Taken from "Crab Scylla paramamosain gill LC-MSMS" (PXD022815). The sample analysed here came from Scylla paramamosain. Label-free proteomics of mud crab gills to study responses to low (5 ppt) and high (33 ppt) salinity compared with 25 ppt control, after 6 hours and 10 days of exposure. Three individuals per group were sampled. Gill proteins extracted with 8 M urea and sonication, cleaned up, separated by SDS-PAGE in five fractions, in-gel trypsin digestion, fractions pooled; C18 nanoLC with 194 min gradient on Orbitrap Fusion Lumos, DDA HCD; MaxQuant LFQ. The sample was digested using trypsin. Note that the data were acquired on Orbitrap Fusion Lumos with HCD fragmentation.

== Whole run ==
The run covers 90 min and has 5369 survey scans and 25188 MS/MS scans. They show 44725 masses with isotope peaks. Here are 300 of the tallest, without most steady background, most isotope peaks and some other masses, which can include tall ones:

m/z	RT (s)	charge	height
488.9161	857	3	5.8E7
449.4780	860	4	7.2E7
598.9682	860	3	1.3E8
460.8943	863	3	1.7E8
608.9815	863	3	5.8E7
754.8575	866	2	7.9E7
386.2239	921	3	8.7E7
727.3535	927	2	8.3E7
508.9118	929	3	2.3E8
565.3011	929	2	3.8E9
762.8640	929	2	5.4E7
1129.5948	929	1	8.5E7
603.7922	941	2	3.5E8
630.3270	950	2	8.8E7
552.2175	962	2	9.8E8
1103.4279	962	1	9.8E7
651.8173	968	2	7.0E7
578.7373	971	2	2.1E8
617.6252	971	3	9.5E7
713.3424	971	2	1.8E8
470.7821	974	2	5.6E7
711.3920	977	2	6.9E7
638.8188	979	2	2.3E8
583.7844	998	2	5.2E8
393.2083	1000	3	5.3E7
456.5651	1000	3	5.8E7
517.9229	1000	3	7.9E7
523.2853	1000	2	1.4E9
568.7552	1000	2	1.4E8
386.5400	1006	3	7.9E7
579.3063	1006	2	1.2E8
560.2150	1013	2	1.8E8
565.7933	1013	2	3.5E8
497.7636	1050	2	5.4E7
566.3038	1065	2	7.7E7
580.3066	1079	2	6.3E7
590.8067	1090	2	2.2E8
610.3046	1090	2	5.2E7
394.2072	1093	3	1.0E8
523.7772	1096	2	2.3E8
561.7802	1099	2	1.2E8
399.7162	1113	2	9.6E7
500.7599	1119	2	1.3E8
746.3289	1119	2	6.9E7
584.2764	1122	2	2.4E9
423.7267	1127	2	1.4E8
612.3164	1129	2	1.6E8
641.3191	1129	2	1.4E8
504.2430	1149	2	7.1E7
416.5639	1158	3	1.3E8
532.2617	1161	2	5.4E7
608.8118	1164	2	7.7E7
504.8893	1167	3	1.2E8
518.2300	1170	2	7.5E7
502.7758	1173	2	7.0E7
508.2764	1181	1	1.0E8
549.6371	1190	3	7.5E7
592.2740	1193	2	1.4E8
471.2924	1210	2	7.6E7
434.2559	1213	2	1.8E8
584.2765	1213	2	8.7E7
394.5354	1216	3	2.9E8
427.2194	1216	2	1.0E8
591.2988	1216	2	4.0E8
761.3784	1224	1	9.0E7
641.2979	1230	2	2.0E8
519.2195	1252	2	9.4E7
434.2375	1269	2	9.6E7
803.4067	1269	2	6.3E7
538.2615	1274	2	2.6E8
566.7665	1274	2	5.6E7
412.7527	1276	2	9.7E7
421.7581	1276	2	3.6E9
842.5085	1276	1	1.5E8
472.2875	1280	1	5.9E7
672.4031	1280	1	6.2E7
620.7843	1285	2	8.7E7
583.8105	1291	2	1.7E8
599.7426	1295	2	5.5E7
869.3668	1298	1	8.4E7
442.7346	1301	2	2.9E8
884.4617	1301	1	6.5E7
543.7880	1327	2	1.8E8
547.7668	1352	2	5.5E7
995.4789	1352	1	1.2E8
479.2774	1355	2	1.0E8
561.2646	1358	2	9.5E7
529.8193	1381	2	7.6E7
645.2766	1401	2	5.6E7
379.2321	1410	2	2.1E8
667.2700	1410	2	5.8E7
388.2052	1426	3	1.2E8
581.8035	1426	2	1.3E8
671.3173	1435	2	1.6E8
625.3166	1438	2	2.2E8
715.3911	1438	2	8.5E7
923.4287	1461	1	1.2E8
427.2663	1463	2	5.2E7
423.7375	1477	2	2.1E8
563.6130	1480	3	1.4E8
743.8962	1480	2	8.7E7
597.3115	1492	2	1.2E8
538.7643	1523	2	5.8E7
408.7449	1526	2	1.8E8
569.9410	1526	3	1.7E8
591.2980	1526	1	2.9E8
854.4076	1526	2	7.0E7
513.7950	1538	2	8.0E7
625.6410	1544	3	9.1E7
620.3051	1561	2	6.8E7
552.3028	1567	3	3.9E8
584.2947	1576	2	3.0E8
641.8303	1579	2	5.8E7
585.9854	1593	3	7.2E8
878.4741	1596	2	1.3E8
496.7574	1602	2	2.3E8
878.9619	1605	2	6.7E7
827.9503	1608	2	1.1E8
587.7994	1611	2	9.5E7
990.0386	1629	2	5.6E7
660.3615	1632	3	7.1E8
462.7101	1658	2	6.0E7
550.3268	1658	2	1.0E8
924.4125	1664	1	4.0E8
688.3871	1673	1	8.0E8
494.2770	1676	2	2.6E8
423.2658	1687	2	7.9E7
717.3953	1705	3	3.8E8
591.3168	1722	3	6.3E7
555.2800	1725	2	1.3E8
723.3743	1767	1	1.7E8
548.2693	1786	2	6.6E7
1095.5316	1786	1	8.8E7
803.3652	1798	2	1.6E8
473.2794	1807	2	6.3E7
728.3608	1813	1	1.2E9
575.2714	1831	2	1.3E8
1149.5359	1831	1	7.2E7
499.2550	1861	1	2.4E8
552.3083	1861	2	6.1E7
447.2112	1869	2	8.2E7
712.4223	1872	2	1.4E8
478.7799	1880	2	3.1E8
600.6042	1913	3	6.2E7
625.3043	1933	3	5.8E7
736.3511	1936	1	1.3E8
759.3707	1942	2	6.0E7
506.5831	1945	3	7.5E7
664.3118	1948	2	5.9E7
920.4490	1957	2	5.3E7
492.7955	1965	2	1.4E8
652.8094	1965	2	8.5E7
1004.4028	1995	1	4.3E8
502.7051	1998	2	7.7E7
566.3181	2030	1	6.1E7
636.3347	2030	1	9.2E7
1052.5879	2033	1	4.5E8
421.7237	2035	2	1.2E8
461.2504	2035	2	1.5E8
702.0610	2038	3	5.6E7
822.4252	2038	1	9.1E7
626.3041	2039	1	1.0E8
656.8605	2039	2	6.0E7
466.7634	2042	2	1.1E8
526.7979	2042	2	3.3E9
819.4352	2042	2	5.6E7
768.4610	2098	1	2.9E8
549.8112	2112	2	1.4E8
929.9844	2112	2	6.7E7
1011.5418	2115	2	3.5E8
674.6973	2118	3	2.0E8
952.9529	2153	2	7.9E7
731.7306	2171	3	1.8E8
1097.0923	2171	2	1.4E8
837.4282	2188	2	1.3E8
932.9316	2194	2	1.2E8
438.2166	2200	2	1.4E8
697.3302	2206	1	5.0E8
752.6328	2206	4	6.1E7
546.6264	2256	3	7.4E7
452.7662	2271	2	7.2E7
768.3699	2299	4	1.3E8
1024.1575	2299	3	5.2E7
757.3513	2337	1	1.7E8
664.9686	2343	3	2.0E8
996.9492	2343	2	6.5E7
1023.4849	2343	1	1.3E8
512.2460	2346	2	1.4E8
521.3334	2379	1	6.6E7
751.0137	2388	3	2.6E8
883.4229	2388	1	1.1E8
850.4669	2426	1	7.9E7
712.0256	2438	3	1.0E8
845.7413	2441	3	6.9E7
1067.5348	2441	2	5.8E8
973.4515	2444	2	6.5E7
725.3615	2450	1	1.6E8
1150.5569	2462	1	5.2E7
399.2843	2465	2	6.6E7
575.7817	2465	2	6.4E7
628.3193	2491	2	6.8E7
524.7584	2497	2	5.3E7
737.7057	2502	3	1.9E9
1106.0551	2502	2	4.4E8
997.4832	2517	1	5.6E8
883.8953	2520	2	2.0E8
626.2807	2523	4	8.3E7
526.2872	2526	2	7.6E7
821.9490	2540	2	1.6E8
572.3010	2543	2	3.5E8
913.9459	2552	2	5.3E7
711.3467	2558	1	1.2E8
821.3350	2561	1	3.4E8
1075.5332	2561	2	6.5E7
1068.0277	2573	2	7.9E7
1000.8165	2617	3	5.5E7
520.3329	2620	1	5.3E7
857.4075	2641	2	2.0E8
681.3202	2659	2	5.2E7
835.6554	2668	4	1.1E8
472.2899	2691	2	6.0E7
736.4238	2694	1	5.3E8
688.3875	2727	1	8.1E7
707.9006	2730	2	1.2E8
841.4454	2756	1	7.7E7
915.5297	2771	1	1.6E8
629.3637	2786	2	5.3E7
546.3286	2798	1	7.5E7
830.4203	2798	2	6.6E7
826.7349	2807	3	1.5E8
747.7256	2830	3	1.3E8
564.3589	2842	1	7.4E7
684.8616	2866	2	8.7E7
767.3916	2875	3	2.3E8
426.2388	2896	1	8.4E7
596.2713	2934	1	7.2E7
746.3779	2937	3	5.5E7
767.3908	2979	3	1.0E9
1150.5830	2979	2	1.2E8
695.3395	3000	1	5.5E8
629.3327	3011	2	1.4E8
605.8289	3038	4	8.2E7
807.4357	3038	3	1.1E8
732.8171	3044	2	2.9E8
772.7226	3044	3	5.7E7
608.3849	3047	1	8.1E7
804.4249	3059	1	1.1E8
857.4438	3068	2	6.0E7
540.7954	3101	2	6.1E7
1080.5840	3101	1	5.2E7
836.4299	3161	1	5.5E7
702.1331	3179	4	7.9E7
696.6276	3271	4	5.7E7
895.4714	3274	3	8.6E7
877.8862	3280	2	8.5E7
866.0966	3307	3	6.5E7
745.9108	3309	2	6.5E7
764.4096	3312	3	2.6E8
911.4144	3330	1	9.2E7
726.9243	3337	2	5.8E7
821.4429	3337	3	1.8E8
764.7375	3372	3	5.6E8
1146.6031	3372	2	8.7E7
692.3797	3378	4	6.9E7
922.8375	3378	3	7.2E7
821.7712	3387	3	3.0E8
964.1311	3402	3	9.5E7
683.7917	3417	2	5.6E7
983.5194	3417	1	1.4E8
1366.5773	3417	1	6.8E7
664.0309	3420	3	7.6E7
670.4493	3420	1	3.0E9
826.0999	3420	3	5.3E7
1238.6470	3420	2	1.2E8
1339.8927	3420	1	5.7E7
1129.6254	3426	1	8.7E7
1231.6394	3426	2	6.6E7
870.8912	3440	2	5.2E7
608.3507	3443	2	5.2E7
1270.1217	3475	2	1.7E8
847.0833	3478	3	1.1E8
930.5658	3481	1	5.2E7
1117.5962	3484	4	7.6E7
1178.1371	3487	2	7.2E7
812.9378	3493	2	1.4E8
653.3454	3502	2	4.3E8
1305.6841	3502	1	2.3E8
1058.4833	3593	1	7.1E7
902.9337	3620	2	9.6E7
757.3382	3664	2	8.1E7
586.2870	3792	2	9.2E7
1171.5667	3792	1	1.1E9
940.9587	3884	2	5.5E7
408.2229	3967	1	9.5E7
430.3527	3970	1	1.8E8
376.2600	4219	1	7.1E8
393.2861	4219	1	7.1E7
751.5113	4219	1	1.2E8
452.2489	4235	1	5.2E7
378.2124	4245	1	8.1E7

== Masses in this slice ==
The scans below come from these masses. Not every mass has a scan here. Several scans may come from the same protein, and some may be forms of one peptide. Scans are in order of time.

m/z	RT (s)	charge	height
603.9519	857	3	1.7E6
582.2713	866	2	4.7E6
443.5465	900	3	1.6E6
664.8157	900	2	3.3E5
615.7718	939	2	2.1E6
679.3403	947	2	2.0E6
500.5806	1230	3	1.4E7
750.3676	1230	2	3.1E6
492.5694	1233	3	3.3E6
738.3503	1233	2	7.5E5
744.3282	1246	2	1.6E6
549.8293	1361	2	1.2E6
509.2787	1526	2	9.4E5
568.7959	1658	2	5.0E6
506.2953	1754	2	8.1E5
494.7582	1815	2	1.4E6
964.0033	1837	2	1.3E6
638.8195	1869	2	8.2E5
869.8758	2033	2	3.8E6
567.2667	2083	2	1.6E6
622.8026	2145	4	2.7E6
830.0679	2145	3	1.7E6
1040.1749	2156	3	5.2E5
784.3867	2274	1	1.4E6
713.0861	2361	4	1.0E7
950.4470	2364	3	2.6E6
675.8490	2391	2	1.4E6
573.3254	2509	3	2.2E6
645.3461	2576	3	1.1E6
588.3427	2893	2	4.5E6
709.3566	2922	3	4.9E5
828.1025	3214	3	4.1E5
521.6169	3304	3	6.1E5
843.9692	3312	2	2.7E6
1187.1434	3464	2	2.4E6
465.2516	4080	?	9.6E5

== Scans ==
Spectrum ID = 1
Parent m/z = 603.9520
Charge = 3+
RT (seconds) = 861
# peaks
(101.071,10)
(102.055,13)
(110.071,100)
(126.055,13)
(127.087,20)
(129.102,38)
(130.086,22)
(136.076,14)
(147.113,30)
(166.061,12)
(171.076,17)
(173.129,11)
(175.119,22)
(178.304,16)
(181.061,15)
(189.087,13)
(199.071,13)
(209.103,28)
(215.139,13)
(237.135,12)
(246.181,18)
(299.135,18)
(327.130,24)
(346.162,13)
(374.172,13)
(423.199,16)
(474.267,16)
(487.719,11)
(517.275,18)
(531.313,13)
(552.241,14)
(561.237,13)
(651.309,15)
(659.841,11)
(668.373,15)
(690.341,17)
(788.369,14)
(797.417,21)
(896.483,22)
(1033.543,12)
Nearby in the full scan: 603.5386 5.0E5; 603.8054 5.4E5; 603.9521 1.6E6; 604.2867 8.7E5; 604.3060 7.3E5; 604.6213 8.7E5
Fragment matches: 102.055 -> a1 | 110.071 -> Imm-H | 129.102 -> y1-H2O | 130.086 -> y1-NH3 | 147.113 -> y1 | 173.129 -> y3++ | 189.087 -> a2 | 199.071 -> b2-H2O | 237.135 -> int(VH) | 246.181 -> y2 | 327.130 -> b4-H2O | 423.199 -> int(ADVH) | 517.275 -> y9++ | 531.313 -> y5 | 659.841 -> y12++ | 668.373 -> y6 | 797.417 -> y7 | 896.483 -> y8 | 1033.543 -> y9
Putative IDs: {"ESGAM(ox)ADVHVEHGEVVK": 0.99}
From: Persulfide dioxygenase ETHE1, mitochondrial (O3P69_005751, A0AAW0UA82)

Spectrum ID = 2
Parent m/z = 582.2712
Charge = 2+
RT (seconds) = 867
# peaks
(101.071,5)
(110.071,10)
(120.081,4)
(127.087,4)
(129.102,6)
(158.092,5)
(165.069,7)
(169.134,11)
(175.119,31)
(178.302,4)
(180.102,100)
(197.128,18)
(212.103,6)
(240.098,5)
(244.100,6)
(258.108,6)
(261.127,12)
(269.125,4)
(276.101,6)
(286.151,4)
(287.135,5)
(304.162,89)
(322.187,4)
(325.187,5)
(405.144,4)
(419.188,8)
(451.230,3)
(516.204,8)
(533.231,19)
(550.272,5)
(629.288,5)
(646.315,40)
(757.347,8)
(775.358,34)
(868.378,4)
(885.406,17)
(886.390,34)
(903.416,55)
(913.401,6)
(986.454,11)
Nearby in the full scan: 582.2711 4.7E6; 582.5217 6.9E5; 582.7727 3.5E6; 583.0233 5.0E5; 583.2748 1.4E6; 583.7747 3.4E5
Fragment matches: 101.071 -> Imm-Q | 158.092 -> y1-NH3 | 175.119 -> y1 | 197.128 -> b2-CH4SO | 240.098 -> int(QE-H2O) | 258.108 -> int(QE) | 261.127 -> b2 | 276.101 -> int(M(ox)Q) | 286.151 -> y2-H2O | 287.135 -> y2-NH3 | 304.162 -> y2 | 325.187 -> b3-CH4SO | 405.144 -> int(M(ox)QE) | 419.188 -> y3 | 516.204 -> y4-NH3 | 533.231 -> y4 | 550.272 -> prec-CH4SO++ | 629.288 -> y5-NH3 | 646.315 -> y5 | 757.347 -> y6-H2O | 775.358 -> y6 | 885.406 -> y7-H2O | 886.390 -> y7-NH3 | 903.416 -> y7 | 986.454 -> y8-CH4SO
Putative IDs: {"LM(ox)QELNDER": 0.99}
From: Tyrosinase copper-binding domain-containing protein (O3P69_015363, A0AAW0T582)

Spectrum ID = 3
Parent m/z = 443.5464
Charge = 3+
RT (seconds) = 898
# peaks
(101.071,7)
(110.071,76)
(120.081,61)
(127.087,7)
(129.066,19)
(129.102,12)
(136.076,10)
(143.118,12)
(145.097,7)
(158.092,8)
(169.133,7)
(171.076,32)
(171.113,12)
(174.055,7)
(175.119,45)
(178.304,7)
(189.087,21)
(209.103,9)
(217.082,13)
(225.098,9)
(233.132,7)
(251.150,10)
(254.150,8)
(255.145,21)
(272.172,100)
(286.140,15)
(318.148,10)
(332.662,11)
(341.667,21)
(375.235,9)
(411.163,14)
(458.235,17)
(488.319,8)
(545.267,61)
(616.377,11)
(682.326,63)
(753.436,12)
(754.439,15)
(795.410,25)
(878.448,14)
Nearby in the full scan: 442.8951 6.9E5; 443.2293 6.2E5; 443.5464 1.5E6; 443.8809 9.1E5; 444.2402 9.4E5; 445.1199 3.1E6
Fragment matches: 110.071 -> Imm-H | 143.118 -> int(GL-CO) | 158.092 -> y1-NH3 | 171.113 -> int(GL) | 175.119 -> y1 | 189.087 -> a2 | 217.082 -> b2 | 225.098 -> int(HS) | 251.150 -> int(IH) | 255.145 -> y2-NH3 | 272.172 -> y2 | 286.140 -> int(DGL) | 318.148 -> int(GLM(ox)) | 332.662 -> y6-H2O++ | 341.667 -> y6++ | 411.163 -> int(HSGE) | 458.235 -> y4 | 545.267 -> y5 | 682.326 -> y6 | 795.410 -> y7 | 878.448 -> y8-CH4SO
Putative IDs: {"TDGLM(ox)IHSGEPR": 0.99}
From: 40S ribosomal protein S3 (O3P69_017014, A0AAW0TU93)

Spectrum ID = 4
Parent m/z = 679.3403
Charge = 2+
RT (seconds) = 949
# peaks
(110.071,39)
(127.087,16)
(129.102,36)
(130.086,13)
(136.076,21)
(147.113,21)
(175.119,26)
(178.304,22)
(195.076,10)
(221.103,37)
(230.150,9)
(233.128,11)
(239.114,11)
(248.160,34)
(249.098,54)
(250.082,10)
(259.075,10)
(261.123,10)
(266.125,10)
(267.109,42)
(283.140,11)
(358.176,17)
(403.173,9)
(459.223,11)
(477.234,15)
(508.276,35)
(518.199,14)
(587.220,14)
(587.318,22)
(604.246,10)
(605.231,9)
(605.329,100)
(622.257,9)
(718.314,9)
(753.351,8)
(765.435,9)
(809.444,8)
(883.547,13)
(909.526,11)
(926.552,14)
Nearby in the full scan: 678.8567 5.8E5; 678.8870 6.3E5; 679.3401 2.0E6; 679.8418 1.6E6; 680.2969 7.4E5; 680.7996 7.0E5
Fragment matches: 110.071 -> Imm-H | 129.102 -> y1-H2O | 130.086 -> y1-NH3 | 136.076 -> Imm-Y | 147.113 -> y1 | 230.150 -> y2-H2O | 233.128 -> int(PY-CO) | 239.114 -> a2 | 248.160 -> y2 | 249.098 -> b2-H2O | 261.123 -> int(PY) | 267.109 -> b2 | 358.176 -> int(PPY) | 459.223 -> int(PPYT) | 508.276 -> y4 | 587.318 -> y5-H2O | 605.329 -> y5 | 622.257 -> b5-H2O | 753.351 -> b6
Putative IDs: {"EHK(carb)DSLPPYTK": 0.40}
From: Tyrosinase copper-binding domain-containing protein (O3P69_015363, A0AAW0T582), if the peptide is right

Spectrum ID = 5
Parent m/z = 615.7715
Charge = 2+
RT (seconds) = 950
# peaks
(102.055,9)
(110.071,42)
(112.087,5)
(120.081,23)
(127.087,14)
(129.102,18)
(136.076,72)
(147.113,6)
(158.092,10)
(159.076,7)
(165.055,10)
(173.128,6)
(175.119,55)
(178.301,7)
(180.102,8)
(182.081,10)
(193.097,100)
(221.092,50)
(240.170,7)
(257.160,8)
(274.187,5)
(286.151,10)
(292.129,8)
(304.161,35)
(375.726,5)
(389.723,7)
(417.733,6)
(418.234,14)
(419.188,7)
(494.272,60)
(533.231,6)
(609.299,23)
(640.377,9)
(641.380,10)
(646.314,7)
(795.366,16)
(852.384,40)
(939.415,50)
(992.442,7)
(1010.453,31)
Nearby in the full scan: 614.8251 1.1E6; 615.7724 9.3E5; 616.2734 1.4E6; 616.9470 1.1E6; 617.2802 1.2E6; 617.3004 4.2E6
Fragment matches: 102.055 -> Imm-E | 112.087 -> Imm-R-NH3 | 136.076 -> Imm-Y | 158.092 -> y1-NH3 | 159.076 -> int(AS) | 175.119 -> y1 | 193.097 -> a2 | 221.092 -> b2 | 257.160 -> y2-NH3 | 274.187 -> y2 | 292.129 -> b3 | 494.272 -> y4 | 609.299 -> y5 | 795.366 -> y7 | 852.384 -> y8 | 939.415 -> y9 | 992.442 -> y10-H2O | 1010.453 -> y10
Putative IDs: {"GYASGGEDGYVR": 0.99}
From: Eukaryotic translation initiation factor 3 subunit I (O3P69_009502, A0AAW0SVH6)

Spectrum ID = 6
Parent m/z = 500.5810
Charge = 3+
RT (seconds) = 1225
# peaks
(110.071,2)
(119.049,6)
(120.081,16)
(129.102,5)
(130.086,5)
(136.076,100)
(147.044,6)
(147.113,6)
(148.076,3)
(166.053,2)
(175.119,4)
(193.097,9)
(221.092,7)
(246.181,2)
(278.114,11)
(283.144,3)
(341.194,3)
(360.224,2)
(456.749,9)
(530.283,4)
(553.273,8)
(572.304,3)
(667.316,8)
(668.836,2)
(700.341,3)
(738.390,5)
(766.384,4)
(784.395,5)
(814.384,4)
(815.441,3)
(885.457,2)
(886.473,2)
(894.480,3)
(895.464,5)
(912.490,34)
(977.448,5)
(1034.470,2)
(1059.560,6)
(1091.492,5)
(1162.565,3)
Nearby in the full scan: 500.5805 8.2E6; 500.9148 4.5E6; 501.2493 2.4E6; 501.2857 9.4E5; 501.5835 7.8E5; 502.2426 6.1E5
Fragment matches: 120.081 -> Imm-F | 129.102 -> y1-H2O | 130.086 -> y1-NH3 | 136.076 -> Imm-Y | 147.113 -> y1 | 193.097 -> a2 | 221.092 -> b2 | 246.181 -> y2 | 278.114 -> b3 | 341.194 -> int(PSR) | 360.224 -> y3 | 456.749 -> y8++ | 530.283 -> y9++ | 553.273 -> int(PSRPD) | 572.304 -> y5 | 667.316 -> int(PSRPDN) | 668.836 -> y12++ | 815.441 -> y7 | 894.480 -> y8-H2O | 895.464 -> y8-NH3 | 912.490 -> y8 | 1059.560 -> y9
Putative IDs: {"YGGYFPSRPDNVK": 0.99}
From: Tyrosinase copper-binding domain-containing protein (O3P69_015363, A0AAW0T582)

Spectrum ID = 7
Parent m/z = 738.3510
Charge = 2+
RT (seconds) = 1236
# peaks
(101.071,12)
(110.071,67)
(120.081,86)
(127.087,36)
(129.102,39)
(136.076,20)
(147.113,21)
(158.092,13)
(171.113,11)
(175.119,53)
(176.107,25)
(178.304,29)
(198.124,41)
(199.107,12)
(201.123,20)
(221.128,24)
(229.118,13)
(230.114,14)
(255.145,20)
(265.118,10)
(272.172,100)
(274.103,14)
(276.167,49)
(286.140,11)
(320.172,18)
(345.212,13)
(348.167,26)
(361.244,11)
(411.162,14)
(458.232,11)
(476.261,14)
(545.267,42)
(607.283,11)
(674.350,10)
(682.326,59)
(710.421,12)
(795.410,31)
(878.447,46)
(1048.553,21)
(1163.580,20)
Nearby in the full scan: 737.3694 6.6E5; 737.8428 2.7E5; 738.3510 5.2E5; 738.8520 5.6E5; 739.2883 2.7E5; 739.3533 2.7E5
Compared with scan 3, the neutral mass is about 147.07 Da heavier. The peaks in common include scan 3's y1, y2, y4, y5, y6 and y7.
Fragment matches: 110.071 -> Imm-H | 120.081 -> Imm-F | 158.092 -> y1-NH3 | 171.113 -> int(GL) | 175.119 -> y1 | 221.128 -> a2 | 255.145 -> y2-NH3 | 272.172 -> y2 | 274.103 -> int(TDG) | 286.140 -> int(DGL) | 411.162 -> int(HSGE) | 458.232 -> y4 | 545.267 -> y5 | 682.326 -> y6 | 795.410 -> y7 | 878.447 -> y8-CH4SO | 1048.553 -> y10-CH4SO | 1163.580 -> y11-CH4SO
Putative IDs: {"FTDGLM(ox)IHSGEPR": 0.99}
From: 40S ribosomal protein S3 (O3P69_017014, A0AAW0TU93)

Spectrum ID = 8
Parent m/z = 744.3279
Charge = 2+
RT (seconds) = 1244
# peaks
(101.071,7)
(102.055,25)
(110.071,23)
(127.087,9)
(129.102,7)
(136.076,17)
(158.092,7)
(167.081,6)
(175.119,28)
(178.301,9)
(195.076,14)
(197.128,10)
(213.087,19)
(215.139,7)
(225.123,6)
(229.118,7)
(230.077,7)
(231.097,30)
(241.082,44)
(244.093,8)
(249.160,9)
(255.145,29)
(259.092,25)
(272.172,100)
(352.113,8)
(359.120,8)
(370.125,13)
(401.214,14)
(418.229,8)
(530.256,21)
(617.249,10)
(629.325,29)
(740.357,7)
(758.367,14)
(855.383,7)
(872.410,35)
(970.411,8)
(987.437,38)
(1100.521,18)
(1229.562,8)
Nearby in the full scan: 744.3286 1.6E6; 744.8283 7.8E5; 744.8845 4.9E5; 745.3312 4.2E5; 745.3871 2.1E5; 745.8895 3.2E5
Fragment matches: 102.055 -> a1 | 158.092 -> y1-NH3 | 175.119 -> y1 | 229.118 -> int(LD) | 230.077 -> int(DN) | 231.097 -> a2 | 241.082 -> b2-H2O | 244.093 -> int(NE) | 255.145 -> y2-NH3 | 259.092 -> b2 | 272.172 -> y2 | 359.120 -> int(DNE) | 370.125 -> b3-H2O | 401.214 -> y3 | 530.256 -> y4 | 629.325 -> y5 | 740.357 -> y6-H2O | 758.367 -> y6 | 855.383 -> y7-NH3 | 872.410 -> y7 | 970.411 -> y8-NH3 | 987.437 -> y8 | 1100.521 -> y9 | 1229.562 -> y10
Putative IDs: {"EEELDNEVEEPR": 0.99}
From: Malectin domain-containing protein (O3P69_010704, A0AAW0TGD3)

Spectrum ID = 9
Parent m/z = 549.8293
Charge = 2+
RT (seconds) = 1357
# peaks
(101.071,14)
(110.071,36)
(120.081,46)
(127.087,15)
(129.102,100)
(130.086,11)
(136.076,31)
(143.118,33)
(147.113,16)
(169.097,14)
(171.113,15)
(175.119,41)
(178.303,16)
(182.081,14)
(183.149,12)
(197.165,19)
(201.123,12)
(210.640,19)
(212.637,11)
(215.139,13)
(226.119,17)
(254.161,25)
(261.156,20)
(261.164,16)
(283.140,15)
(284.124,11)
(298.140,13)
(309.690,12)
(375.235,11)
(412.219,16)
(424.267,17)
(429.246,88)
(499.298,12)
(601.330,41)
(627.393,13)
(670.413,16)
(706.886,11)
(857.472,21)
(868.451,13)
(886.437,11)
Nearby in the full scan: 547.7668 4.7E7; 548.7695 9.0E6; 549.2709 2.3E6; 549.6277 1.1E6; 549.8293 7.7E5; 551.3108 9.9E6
Fragment matches: 129.102 -> y1-H2O | 130.086 -> y1-NH3 | 147.113 -> y1 | 261.156 -> y2 | 283.140 -> int(PAN) | 375.235 -> b7-H2O++ | 412.219 -> y4-NH3 | 429.246 -> y4 | 670.413 -> b6 | 857.472 -> y8
Putative IDs: {"KIDISLPANK": 0.90}
From: Persulfide dioxygenase ETHE1, mitochondrial (O3P69_005751, A0AAW0UA82)

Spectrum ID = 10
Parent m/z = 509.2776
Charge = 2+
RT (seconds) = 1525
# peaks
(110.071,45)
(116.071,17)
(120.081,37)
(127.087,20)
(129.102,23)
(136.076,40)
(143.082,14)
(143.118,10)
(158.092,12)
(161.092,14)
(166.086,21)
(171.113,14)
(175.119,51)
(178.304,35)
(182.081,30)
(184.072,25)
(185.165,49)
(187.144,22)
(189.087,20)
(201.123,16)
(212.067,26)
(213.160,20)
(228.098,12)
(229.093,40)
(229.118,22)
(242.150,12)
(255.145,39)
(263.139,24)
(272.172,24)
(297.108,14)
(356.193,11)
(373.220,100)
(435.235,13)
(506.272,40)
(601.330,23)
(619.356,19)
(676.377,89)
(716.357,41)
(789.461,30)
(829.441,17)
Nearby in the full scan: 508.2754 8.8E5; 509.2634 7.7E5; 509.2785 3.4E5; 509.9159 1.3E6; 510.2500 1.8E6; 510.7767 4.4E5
Fragment matches: 136.076 -> Imm-Y | 158.092 -> y1-NH3 | 175.119 -> y1 | 212.067 -> b2-NH3 | 229.093 -> b2 | 242.150 -> int(GLA) | 255.145 -> y2-NH3 | 272.172 -> y2 | 435.235 -> y3 | 506.272 -> y4 | 619.356 -> y5 | 676.377 -> y6 | 789.461 -> y7
Putative IDs: {"NNLGLAYPR": 0.99}
From: Persulfide dioxygenase ETHE1, mitochondrial (O3P69_005751, A0AAW0UA82)

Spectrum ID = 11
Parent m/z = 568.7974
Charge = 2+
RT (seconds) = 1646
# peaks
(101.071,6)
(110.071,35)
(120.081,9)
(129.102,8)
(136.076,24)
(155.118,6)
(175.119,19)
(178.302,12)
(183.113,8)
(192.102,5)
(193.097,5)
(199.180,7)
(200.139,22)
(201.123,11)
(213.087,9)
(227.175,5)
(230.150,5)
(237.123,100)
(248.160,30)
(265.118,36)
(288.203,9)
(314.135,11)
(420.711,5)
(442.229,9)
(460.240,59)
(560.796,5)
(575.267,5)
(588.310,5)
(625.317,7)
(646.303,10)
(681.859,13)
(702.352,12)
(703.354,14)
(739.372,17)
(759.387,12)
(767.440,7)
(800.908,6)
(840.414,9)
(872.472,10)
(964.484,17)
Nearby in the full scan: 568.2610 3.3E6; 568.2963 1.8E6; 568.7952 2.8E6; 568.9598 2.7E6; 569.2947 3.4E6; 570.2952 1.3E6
Fragment matches: 129.102 -> y1-H2O | 136.076 -> Imm-Y | 199.180 -> int(LL-CO) | 213.087 -> int(DP) | 227.175 -> int(LL) | 230.150 -> y2-H2O | 237.123 -> a2 | 248.160 -> y2 | 265.118 -> b2 | 314.135 -> int(PDT) | 442.229 -> y4-H2O | 460.240 -> y4 | 575.267 -> y5 | 646.303 -> y6 | 759.387 -> y7 | 872.472 -> y8
Putative IDs: {"TYLLADPDTK": 0.99}
From: Persulfide dioxygenase ETHE1, mitochondrial (O3P69_005751, A0AAW0UA82)

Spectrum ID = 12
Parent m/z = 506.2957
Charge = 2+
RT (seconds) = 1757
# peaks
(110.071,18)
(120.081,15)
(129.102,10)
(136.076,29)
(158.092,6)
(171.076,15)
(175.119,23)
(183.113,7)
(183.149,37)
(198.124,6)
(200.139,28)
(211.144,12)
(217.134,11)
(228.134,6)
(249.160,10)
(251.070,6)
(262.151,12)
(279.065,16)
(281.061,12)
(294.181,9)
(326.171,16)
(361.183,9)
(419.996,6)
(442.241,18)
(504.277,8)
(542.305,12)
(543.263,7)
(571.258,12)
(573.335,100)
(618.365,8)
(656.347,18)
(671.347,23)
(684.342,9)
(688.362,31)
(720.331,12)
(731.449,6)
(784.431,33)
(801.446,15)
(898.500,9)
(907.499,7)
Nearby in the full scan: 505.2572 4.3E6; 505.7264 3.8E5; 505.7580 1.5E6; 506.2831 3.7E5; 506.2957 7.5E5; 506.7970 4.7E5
Fragment matches: 158.092 -> y1-NH3 | 175.119 -> y1 | 183.149 -> a2 | 211.144 -> b2 | 262.151 -> y2 | 326.171 -> int(PID) | 573.335 -> y5 | 688.362 -> y6 | 801.446 -> y7 | 898.500 -> y8
Putative IDs: {"IPIDPTLSR": 0.99}
From: Cytosolic Fe-S cluster assembly factor NUBP2 homolog (O3P69_017036, A0AAW0TTT4)

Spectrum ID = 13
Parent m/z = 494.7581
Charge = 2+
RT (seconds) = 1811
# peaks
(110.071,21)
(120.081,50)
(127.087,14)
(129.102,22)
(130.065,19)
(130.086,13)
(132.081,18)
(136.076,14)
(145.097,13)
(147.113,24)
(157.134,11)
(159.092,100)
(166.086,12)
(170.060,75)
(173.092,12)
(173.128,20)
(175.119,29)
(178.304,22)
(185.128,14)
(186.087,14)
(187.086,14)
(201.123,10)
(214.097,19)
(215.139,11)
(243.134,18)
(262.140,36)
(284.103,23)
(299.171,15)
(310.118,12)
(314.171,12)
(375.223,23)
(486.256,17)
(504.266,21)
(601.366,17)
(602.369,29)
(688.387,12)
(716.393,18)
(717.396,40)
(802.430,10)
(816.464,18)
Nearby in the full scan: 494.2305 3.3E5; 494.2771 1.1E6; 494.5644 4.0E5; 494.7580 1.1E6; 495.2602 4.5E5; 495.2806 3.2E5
Fragment matches: 129.102 -> y1-H2O | 130.086 -> y1-NH3 | 147.113 -> y1 | 159.092 -> Imm-W | 262.140 -> y2 | 284.103 -> b2-NH3 | 299.171 -> int(NAI) | 314.171 -> int(AIE) | 375.223 -> y3 | 486.256 -> y4-H2O | 504.266 -> y4 | 688.387 -> y6 | 802.430 -> y7
Putative IDs: {"WNAIELDK": 0.99}
From: Tyrosinase copper-binding domain-containing protein (O3P69_015363, A0AAW0T582)

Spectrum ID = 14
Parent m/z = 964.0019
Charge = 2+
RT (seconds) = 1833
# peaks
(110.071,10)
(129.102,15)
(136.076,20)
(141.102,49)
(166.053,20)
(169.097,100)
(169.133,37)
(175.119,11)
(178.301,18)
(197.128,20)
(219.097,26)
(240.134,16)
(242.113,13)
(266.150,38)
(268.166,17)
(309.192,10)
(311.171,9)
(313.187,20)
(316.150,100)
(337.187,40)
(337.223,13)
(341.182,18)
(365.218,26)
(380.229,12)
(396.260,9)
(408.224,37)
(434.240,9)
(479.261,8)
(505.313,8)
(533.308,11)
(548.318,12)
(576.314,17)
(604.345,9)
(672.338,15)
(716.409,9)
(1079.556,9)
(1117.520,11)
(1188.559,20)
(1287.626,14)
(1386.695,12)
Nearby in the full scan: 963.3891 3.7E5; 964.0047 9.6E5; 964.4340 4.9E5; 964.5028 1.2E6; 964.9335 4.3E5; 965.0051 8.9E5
Fragment matches: 219.097 -> y2 | 316.150 -> y3 | 341.182 -> b3-CH4SO | 672.338 -> b6 | 1079.556 -> b11
Putative IDs: {"M(ox)EKPVAPPAAAPAPAPVPAE": 0.60}
From: 40S ribosomal protein S3 (O3P69_017014, A0AAW0TU93), if the peptide is right

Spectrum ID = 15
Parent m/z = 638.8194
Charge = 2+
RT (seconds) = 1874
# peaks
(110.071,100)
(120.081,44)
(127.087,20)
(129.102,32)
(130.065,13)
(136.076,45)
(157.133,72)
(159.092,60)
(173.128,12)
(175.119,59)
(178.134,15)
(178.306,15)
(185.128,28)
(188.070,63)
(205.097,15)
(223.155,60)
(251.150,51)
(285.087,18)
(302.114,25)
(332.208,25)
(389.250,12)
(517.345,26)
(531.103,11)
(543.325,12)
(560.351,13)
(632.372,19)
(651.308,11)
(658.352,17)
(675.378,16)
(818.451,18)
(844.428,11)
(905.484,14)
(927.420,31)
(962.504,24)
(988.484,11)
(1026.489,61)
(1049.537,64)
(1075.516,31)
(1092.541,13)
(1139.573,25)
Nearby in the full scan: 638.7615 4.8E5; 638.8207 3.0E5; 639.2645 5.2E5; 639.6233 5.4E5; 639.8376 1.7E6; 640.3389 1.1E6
Fragment matches: 110.071 -> Imm-H | 120.081 -> Imm-F | 175.119 -> y1 | 223.155 -> a2 | 251.150 -> b2 | 332.208 -> b3-H2O | 651.308 -> y5 | 927.420 -> y7 | 1026.489 -> y8 | 1139.573 -> y9
Putative IDs: {"HLVFEEEFAR": 0.99}
From: Eukaryotic translation initiation factor 3 subunit I (O3P69_009502, A0AAW0SVH6)

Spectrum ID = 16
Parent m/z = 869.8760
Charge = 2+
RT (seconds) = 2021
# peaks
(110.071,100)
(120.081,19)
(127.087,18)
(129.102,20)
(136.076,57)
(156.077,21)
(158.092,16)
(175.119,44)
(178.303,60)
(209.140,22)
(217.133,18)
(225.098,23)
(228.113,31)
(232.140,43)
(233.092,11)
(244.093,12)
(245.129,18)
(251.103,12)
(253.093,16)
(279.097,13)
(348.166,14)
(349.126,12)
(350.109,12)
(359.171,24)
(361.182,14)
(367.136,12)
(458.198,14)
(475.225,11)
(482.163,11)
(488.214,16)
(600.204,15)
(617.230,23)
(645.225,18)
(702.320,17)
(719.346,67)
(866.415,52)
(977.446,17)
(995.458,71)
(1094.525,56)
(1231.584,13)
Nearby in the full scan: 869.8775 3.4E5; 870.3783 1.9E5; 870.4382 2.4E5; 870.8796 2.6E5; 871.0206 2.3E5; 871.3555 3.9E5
Fragment matches: 110.071 -> Imm-H | 120.081 -> Imm-F | 136.076 -> Imm-Y | 158.092 -> y1-NH3 | 175.119 -> y1 | 217.133 -> int(FP-CO) | 232.140 -> y2 | 244.093 -> int(NE) | 245.129 -> int(FP) | 251.103 -> a2 | 279.097 -> b2 | 359.171 -> int(PFN) | 361.182 -> y3 | 367.136 -> int(N(deam)NH) | 458.198 -> y4-NH3 | 475.225 -> y4 | 482.163 -> int(DN(deam)NH) | 488.214 -> int(PFNE) | 617.230 -> a5 | 645.225 -> b5 | 702.320 -> y6-NH3 | 719.346 -> y6 | 866.415 -> y7 | 977.446 -> y8-H2O | 995.458 -> y8 | 1094.525 -> y9 | 1231.584 -> y10
Putative IDs: {"YDN(deam)NHVEFPFNEGR": 0.50, "YDNN(deam)HVEFPFNEGR": 0.45}
From: Tyrosinase copper-binding domain-containing protein (O3P69_015363, A0AAW0T582)

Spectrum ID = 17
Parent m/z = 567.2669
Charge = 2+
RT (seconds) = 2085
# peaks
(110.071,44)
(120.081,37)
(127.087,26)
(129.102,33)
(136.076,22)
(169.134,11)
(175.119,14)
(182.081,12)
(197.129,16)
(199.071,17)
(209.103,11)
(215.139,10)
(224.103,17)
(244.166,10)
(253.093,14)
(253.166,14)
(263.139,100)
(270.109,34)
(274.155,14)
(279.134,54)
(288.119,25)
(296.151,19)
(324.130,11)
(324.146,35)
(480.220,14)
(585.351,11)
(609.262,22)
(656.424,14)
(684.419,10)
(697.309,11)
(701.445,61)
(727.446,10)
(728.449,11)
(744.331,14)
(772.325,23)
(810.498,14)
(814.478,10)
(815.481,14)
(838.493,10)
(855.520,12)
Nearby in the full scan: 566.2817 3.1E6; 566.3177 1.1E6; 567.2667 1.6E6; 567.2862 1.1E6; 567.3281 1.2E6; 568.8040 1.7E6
Fragment matches: 110.071 -> Imm-H | 120.081 -> Imm-F | 129.102 -> a2 | 136.076 -> Imm-Y | 263.139 -> y2 | 324.130 -> int(AHD) | 480.220 -> b5 | 609.262 -> b6 | 744.331 -> a7 | 772.325 -> b7
Putative IDs: {"GVAHDEYVPF": 0.70}
From: Malectin domain-containing protein (O3P69_010704, A0AAW0TGD3), if the peptide is right

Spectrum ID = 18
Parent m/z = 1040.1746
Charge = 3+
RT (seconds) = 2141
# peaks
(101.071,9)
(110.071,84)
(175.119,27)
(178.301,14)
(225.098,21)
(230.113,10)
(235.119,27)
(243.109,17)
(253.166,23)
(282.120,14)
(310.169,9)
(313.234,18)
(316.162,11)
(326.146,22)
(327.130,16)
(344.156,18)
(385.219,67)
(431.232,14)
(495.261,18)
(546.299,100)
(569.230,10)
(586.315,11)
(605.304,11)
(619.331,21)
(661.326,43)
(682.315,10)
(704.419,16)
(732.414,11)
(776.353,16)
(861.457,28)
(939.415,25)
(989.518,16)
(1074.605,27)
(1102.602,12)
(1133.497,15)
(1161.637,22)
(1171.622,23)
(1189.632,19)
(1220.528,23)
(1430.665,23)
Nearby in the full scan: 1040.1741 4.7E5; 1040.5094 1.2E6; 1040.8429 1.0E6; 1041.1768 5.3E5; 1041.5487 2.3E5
Fragment matches: 101.071 -> Imm-Q | 110.071 -> Imm-H | 175.119 -> y1 | 225.098 -> int(SH) | 235.119 -> int(PH) | 253.166 -> b2-NH3 | 282.120 -> int(SGH) | 310.169 -> b5++ | 316.162 -> y3-NH3 | 326.146 -> int(SHT) | 385.219 -> b3 | 431.232 -> b7++ | 495.261 -> b8++ | 546.299 -> y6 | 586.315 -> b10-H2O++ | 605.304 -> int(PHLEQ) | 619.331 -> b5 | 661.326 -> y7 | 704.419 -> a6 | 732.414 -> b6 | 776.353 -> y8 | 861.457 -> b7 | 939.415 -> y9 | 989.518 -> b8 | 1074.605 -> a9 | 1102.602 -> b9 | 1133.497 -> y11 | 1161.637 -> a10 | 1171.622 -> b10-H2O | 1189.632 -> b10 | 1220.528 -> y12 | 1430.665 -> y14
Putative IDs: {"IRDPHLEQLSHTFNPLSGHYDDGGVSAR": 0.99}
From: Tyrosinase copper-binding domain-containing protein (O3P69_015363, A0AAW0T582)

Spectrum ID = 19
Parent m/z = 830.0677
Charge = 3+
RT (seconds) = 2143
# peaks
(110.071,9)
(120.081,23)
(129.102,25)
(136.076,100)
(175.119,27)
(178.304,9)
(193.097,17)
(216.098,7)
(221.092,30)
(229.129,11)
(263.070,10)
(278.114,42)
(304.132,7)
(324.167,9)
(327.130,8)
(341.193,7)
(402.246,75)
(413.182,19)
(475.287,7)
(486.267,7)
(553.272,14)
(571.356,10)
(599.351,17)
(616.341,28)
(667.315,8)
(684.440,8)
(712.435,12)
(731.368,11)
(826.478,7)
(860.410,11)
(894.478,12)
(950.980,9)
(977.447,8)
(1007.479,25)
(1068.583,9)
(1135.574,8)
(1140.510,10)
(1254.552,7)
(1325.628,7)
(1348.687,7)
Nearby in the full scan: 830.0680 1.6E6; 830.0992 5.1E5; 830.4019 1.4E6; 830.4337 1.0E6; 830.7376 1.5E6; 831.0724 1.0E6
Compared with scan 6, the neutral mass is about 988.46 Da heavier. Recurring here: scan 6's b2 and b3. Moved by the same mass, divided by the ion's charge: scan 6's y1 to 1135.574 (y10 here), y3 to 1348.687 (y12 here), y8++ to 950.980 (y17++ here).
Fragment matches: 120.081 -> Imm-F | 136.076 -> Imm-Y | 175.119 -> y1 | 193.097 -> a2 | 221.092 -> b2 | 229.129 -> y2-NH3 | 278.114 -> b3 | 327.130 -> int(PDN) | 341.193 -> int(PSR) | 402.246 -> y4 | 553.272 -> int(PSRPD) | 616.341 -> y6 | 667.315 -> int(PSRPDN) | 731.368 -> y7 | 860.410 -> y8 | 950.980 -> y17++ | 1007.479 -> y9 | 1135.574 -> y10 | 1140.510 -> b10 | 1254.552 -> b11 | 1348.687 -> y12
Putative IDs: {"YGGYFPSRPDNVKFEDVDGVAR": 0.99}
From: Tyrosinase copper-binding domain-containing protein (O3P69_015363, A0AAW0T582)
Likely interfering peptide: RDITIINQNIM(ox)NNSEQISQIK (3+, m/z 830.10): 475.287 -> y4 | 486.267 -> b4 | 599.351 -> b5 | 712.435 -> b6 | 826.478 -> b7 | 1068.583 -> b9

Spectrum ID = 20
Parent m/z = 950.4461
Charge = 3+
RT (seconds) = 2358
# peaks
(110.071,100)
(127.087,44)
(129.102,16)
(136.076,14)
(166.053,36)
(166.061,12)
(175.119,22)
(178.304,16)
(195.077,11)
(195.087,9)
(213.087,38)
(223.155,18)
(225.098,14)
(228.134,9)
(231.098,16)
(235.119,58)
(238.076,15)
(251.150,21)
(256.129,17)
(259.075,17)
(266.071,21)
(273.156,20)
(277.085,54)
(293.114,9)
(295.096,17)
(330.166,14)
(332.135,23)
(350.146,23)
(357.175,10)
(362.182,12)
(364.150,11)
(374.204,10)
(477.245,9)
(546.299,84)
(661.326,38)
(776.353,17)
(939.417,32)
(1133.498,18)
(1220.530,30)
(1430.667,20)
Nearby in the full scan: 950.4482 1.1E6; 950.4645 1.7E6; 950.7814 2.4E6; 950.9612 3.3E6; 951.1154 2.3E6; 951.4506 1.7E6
Relative to scan 18, this peptide measures about 269.19 Da lighter. Recurring here: scan 18's y1, y6, y7, y8, y9, y11, y12 and y14. Shifted by that mass: that scan's b5 to 350.146 (b3 here).
Fragment matches: 110.071 -> Imm-H | 136.076 -> Imm-Y | 175.119 -> y1 | 195.077 -> b2-H2O | 195.087 -> int(GH) | 213.087 -> b2 | 223.155 -> int(HL-CO) | 225.098 -> int(SH) | 235.119 -> int(PH) | 251.150 -> int(HL) | 332.135 -> b3-H2O | 350.146 -> b3 | 477.245 -> int(PHLE) | 546.299 -> y6 | 661.326 -> y7 | 776.353 -> y8 | 939.417 -> y9 | 1133.498 -> y11 | 1220.530 -> y12 | 1430.667 -> y14
Putative IDs: {"DPHLEQLSHTFNPLSGHYDDGGVSAR": 0.90}
From: Tyrosinase copper-binding domain-containing protein (O3P69_015363, A0AAW0T582)

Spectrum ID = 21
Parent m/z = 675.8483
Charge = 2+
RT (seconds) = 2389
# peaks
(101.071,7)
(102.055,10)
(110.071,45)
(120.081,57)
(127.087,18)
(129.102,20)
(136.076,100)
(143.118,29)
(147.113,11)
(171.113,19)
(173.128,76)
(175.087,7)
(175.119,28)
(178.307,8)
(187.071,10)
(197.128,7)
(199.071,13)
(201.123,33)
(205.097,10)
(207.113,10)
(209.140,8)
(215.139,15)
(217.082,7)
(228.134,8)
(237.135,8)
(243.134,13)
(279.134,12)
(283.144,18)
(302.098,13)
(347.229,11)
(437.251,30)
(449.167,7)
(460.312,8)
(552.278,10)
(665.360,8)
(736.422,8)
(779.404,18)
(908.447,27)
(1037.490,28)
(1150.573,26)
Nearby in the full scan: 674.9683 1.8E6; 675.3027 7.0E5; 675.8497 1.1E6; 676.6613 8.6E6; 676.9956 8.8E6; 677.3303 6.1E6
Fragment matches: 102.055 -> Imm-E | 136.076 -> Imm-Y | 173.128 -> a2 | 175.119 -> y1 | 201.123 -> b2 | 215.139 -> int(LE-CO) | 228.134 -> int(NL) | 243.134 -> int(LE) | 437.251 -> y3 | 552.278 -> y4 | 665.360 -> y5 | 779.404 -> y6 | 908.447 -> y7 | 1037.490 -> y8 | 1150.573 -> y9
Putative IDs: {"SILEENLDYVR": 0.90}

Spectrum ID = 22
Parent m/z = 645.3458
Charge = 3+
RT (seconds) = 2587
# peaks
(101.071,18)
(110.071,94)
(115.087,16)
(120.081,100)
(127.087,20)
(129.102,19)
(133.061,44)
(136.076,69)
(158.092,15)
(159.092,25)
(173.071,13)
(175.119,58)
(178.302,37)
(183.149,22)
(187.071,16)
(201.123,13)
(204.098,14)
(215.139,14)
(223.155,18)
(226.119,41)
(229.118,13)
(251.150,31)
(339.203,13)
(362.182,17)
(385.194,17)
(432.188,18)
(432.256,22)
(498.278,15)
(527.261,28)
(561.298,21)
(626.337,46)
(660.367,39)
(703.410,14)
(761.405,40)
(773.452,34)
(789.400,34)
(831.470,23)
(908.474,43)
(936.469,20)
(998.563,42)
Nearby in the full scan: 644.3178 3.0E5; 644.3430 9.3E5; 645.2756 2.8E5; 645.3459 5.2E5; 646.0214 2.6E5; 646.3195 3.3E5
Fragment matches: 101.071 -> Imm-Q | 120.081 -> Imm-F | 136.076 -> Imm-Y | 158.092 -> y1-NH3 | 175.119 -> y1 | 201.123 -> int(IS) | 226.119 -> int(PQ) | 229.118 -> int(VE) | 339.203 -> int(PQI) | 385.194 -> b3 | 432.256 -> y4 | 498.278 -> b4 | 561.298 -> y5 | 626.337 -> b5 | 660.367 -> y6 | 761.405 -> a6 | 773.452 -> y7 | 789.400 -> b6 | 908.474 -> a7 | 936.469 -> b7 | 998.563 -> y9
Putative IDs: {"RNNIQYFPQIVEISGR": 0.99}
From: ethanolamine kinase (O3P69_004183, A0AAW0UFI2)

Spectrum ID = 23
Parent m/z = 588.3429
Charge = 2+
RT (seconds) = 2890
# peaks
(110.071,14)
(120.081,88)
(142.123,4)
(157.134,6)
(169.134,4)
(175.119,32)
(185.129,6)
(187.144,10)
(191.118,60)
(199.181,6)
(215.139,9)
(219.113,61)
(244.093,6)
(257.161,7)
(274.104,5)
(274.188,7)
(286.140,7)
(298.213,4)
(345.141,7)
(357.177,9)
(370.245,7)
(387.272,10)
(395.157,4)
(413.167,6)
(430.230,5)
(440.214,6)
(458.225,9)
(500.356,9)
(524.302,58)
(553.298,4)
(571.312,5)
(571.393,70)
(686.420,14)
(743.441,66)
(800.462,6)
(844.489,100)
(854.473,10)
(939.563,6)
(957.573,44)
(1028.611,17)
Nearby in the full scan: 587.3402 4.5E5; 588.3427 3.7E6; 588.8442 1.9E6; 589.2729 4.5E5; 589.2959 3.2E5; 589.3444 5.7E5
Fragment matches: 120.081 -> Imm-F | 157.134 -> int(AL-CO) | 175.119 -> y1 | 185.129 -> int(AL) | 187.144 -> int(LT-CO) | 191.118 -> a2 | 215.139 -> int(LT) | 219.113 -> b2 | 244.093 -> int(GDA) | 257.161 -> y2-NH3 | 274.104 -> int(TGD) | 274.188 -> y2 | 298.213 -> int(ALL) | 345.141 -> int(TGDA) | 357.177 -> int(GDAL) | 370.245 -> y3-NH3 | 387.272 -> y3 | 500.356 -> y4 | 571.393 -> y5 | 686.420 -> y6 | 743.441 -> y7 | 844.489 -> y8 | 939.563 -> y9-H2O | 957.573 -> y9 | 1028.611 -> y10
Putative IDs: {"FALTGDALLVR": 0.99}
From: Persulfide dioxygenase ETHE1, mitochondrial (O3P69_005751, A0AAW0UA82)

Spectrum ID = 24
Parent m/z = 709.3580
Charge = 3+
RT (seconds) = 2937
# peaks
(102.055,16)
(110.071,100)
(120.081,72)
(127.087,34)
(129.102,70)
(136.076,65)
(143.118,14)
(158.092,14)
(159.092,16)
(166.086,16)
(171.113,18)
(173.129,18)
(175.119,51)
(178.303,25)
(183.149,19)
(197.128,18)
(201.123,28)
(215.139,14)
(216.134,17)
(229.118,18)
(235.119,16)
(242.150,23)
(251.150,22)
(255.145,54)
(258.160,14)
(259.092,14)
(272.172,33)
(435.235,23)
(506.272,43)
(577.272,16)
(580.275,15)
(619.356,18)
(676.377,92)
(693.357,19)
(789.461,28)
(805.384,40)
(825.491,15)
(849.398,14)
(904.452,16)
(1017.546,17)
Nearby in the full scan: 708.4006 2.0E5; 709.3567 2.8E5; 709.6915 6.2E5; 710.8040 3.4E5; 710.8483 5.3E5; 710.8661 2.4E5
Against scan 10, this peptide measures about 1108.51 Da heavier. Recurring here: scan 10's y1, y2, y3, y4, y5, y6 and y7.
Fragment matches: 102.055 -> Imm-E | 120.081 -> Imm-F | 136.076 -> Imm-Y | 143.118 -> int(LG-CO) | 158.092 -> y1-NH3 | 171.113 -> int(LG) | 175.119 -> y1 | 201.123 -> int(ID-CO) | 216.134 -> b2 | 229.118 -> int(ID) | 242.150 -> int(GLA) | 255.145 -> y2-NH3 | 259.092 -> int(EE) | 272.172 -> y2 | 435.235 -> y3 | 506.272 -> y4 | 619.356 -> y5 | 676.377 -> y6 | 789.461 -> y7 | 849.398 -> b7 | 1017.546 -> y9
Putative IDs: {"SKEEFIDLM(ox)NNLGLAYPR": 0.99}
From: Persulfide dioxygenase ETHE1, mitochondrial (O3P69_005751, A0AAW0UA82)

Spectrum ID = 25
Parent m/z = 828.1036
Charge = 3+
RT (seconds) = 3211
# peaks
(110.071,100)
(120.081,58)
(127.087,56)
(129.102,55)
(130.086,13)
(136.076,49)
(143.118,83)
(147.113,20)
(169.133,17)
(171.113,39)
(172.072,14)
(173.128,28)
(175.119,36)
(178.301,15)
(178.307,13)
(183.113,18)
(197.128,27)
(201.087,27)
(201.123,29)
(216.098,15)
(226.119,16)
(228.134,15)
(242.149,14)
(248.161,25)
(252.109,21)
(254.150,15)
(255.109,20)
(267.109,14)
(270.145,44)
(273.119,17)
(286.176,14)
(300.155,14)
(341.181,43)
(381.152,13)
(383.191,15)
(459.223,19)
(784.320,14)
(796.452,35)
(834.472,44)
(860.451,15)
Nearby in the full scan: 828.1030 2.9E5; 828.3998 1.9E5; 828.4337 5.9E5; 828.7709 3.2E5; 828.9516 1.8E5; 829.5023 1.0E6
Fragment matches: none
Putative IDs: unknown

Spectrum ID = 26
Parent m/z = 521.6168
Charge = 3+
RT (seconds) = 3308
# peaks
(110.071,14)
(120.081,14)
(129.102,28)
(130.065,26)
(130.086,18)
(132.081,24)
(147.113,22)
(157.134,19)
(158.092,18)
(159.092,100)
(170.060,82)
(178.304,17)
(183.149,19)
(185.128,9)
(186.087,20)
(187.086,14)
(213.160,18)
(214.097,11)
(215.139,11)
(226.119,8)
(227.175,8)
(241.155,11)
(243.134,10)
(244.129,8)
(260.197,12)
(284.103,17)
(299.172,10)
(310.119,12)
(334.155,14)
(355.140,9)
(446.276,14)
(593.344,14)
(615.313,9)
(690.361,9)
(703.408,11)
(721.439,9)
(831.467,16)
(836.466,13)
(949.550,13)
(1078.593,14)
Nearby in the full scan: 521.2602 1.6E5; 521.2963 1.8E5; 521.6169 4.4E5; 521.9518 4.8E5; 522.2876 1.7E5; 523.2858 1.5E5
Compared with scan 13, this peptide measures about 574.33 Da heavier. Shared peaks include that scan's y1. Moved by the same mass: that scan's y2 to 836.466 (y6 here), y3 to 949.550 (y7 here), y4 to 1078.593 (y8 here).
Fragment matches: 120.081 -> Imm-F | 129.102 -> y1-H2O | 130.086 -> y1-NH3 | 147.113 -> y1 | 159.092 -> Imm-W | 260.197 -> y2 | 284.103 -> b2-NH3 | 299.172 -> int(NAI) | 355.140 -> b3-NH3 | 446.276 -> y3 | 593.344 -> y4 | 721.439 -> y5 | 836.466 -> y6 | 949.550 -> y7 | 1078.593 -> y8
Putative IDs: {"WNAIELDKFWIK": 0.99}
From: Tyrosinase copper-binding domain-containing protein (O3P69_015363, A0AAW0T582)

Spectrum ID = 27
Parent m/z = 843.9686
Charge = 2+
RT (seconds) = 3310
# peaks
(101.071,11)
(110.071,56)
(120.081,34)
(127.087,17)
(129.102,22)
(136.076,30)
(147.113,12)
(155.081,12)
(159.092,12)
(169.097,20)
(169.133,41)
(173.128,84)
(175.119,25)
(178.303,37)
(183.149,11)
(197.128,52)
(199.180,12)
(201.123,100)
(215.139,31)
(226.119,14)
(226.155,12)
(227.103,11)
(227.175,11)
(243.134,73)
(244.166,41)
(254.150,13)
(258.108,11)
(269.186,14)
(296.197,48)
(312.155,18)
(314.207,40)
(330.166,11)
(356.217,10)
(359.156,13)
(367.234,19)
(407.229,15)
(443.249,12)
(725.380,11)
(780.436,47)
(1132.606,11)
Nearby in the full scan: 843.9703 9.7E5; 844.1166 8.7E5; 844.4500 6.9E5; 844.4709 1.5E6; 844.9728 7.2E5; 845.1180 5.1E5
Fragment matches: 101.071 -> Imm-Q | 129.102 -> y1-H2O | 136.076 -> Imm-Y | 147.113 -> y1 | 173.128 -> a2 | 201.123 -> b2 | 226.155 -> y2-H2O | 244.166 -> y2 | 296.197 -> b3-H2O | 314.207 -> b3 | 356.217 -> int(LLE) | 359.156 -> int(TEQ) | 367.234 -> int(PVVA) | 407.229 -> y3 | 443.249 -> b4
Putative IDs: {"SLLELPVVATEQYPK": 0.90}
From: ethanolamine kinase (O3P69_004183, A0AAW0UFI2)

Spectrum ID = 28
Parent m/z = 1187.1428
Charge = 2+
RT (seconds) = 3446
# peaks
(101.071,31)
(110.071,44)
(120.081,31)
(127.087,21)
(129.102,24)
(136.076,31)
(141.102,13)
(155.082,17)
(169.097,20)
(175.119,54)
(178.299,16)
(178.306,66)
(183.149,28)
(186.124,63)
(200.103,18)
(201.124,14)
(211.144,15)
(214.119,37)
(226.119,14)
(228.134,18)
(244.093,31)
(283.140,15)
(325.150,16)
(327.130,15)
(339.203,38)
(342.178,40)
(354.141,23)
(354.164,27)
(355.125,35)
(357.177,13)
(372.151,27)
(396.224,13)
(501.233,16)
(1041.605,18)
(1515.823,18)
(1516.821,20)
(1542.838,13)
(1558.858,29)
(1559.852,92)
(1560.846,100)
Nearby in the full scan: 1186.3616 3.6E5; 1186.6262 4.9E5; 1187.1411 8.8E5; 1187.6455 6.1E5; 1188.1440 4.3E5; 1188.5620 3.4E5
Fragment matches: none
Putative IDs: none found

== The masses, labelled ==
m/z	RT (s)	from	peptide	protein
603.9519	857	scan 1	ESGAM(ox)ADVHVEHGEVVK	Persulfide dioxygenase ETHE1, mitochondrial (A0AAW0UA82)
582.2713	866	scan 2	LM(ox)QELNDER	Tyrosinase copper-binding domain-containing protein (A0AAW0T582)
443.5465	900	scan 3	TDGLM(ox)IHSGEPR	40S ribosomal protein S3 (A0AAW0TU93)
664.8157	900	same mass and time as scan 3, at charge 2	TDGLM(ox)IHSGEPR	40S ribosomal protein S3 (A0AAW0TU93)
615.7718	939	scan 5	GYASGGEDGYVR	Eukaryotic translation initiation factor 3 subunit I (A0AAW0SVH6)
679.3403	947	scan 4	EHK(carb)DSLPPYTK (only a guess)	Tyrosinase copper-binding domain-containing protein (A0AAW0T582), if the peptide is right
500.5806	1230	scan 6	YGGYFPSRPDNVK	Tyrosinase copper-binding domain-containing protein (A0AAW0T582)
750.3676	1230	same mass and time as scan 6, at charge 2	YGGYFPSRPDNVK	Tyrosinase copper-binding domain-containing protein (A0AAW0T582)
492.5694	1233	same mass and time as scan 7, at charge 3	FTDGLM(ox)IHSGEPR	40S ribosomal protein S3 (A0AAW0TU93)
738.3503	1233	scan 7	FTDGLM(ox)IHSGEPR	40S ribosomal protein S3 (A0AAW0TU93)
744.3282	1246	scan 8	EEELDNEVEEPR	Malectin domain-containing protein (A0AAW0TGD3)
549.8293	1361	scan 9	KIDISLPANK	Persulfide dioxygenase ETHE1, mitochondrial (A0AAW0UA82)
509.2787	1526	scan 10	NNLGLAYPR	Persulfide dioxygenase ETHE1, mitochondrial (A0AAW0UA82)
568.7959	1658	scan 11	TYLLADPDTK	Persulfide dioxygenase ETHE1, mitochondrial (A0AAW0UA82)
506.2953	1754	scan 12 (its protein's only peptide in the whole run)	IPIDPTLSR	Cytosolic Fe-S cluster assembly factor NUBP2 homolog (A0AAW0TTT4) (rests on one peptide)
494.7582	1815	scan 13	WNAIELDK	Tyrosinase copper-binding domain-containing protein (A0AAW0T582)
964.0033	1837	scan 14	M(ox)EKPVAPPAAAPAPAPVPAE (uncertain)	40S ribosomal protein S3 (A0AAW0TU93), if the peptide is right
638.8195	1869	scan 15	HLVFEEEFAR	Eukaryotic translation initiation factor 3 subunit I (A0AAW0SVH6)
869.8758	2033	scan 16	YDN(deam)NHVEFPFNEGR (site uncertain)	Tyrosinase copper-binding domain-containing protein (A0AAW0T582)
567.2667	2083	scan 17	GVAHDEYVPF (uncertain)	Malectin domain-containing protein (A0AAW0TGD3), if the peptide is right
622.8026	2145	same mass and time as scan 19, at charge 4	YGGYFPSRPDNVKFEDVDGVAR	Tyrosinase copper-binding domain-containing protein (A0AAW0T582)
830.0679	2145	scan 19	YGGYFPSRPDNVKFEDVDGVAR	Tyrosinase copper-binding domain-containing protein (A0AAW0T582)
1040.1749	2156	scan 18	IRDPHLEQLSHTFNPLSGHYDDGGVSAR	Tyrosinase copper-binding domain-containing protein (A0AAW0T582)
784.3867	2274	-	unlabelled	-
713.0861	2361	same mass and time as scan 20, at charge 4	DPHLEQLSHTFNPLSGHYDDGGVSAR	Tyrosinase copper-binding domain-containing protein (A0AAW0T582)
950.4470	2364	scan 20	DPHLEQLSHTFNPLSGHYDDGGVSAR	Tyrosinase copper-binding domain-containing protein (A0AAW0T582)
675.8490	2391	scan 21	SILEENLDYVR	-
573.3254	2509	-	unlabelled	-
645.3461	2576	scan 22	RNNIQYFPQIVEISGR	ethanolamine kinase (A0AAW0UFI2)
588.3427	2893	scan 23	FALTGDALLVR	Persulfide dioxygenase ETHE1, mitochondrial (A0AAW0UA82)
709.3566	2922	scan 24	SKEEFIDLM(ox)NNLGLAYPR	Persulfide dioxygenase ETHE1, mitochondrial (A0AAW0UA82)
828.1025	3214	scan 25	unlabelled	-
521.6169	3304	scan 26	WNAIELDKFWIK	Tyrosinase copper-binding domain-containing protein (A0AAW0T582)
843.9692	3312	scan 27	SLLELPVVATEQYPK	ethanolamine kinase (A0AAW0UFI2)
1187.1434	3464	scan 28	unlabelled	-
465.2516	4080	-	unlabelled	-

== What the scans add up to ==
- Scans 1, 9, 10, 11, 23 and 24: 6 peptides of Persulfide dioxygenase ETHE1, mitochondrial (O3P69_005751, A0AAW0UA82). These scans cover residues 84-93, 152-168, 196-206 and 265-292 of its 300 residues.
- Scans 2, 6, 13, 16, 18, 19, 20 and 26: 8 peptides of Tyrosinase copper-binding domain-containing protein (O3P69_015363, A0AAW0T582). These scans cover residues 49-76, 78-86, 287-308 and 509-534 of its 676 residues. Scan 4 may belong here too.
- Scans 3 and 7: 2 peptides of 40S ribosomal protein S3 (O3P69_017014, A0AAW0TU93). These scans cover residues 152-164 of its 247 residues. Scan 14 may belong here too.
- Scans 5 and 15: 2 peptides of Eukaryotic translation initiation factor 3 subunit I (O3P69_009502, A0AAW0SVH6). These scans cover residues 275-284 and 303-314 of its 329 residues.
- Scans 22 and 27: 2 peptides of ethanolamine kinase (O3P69_004183, A0AAW0UFI2). These scans cover residues 32-47 and 53-67 of its 595 residues.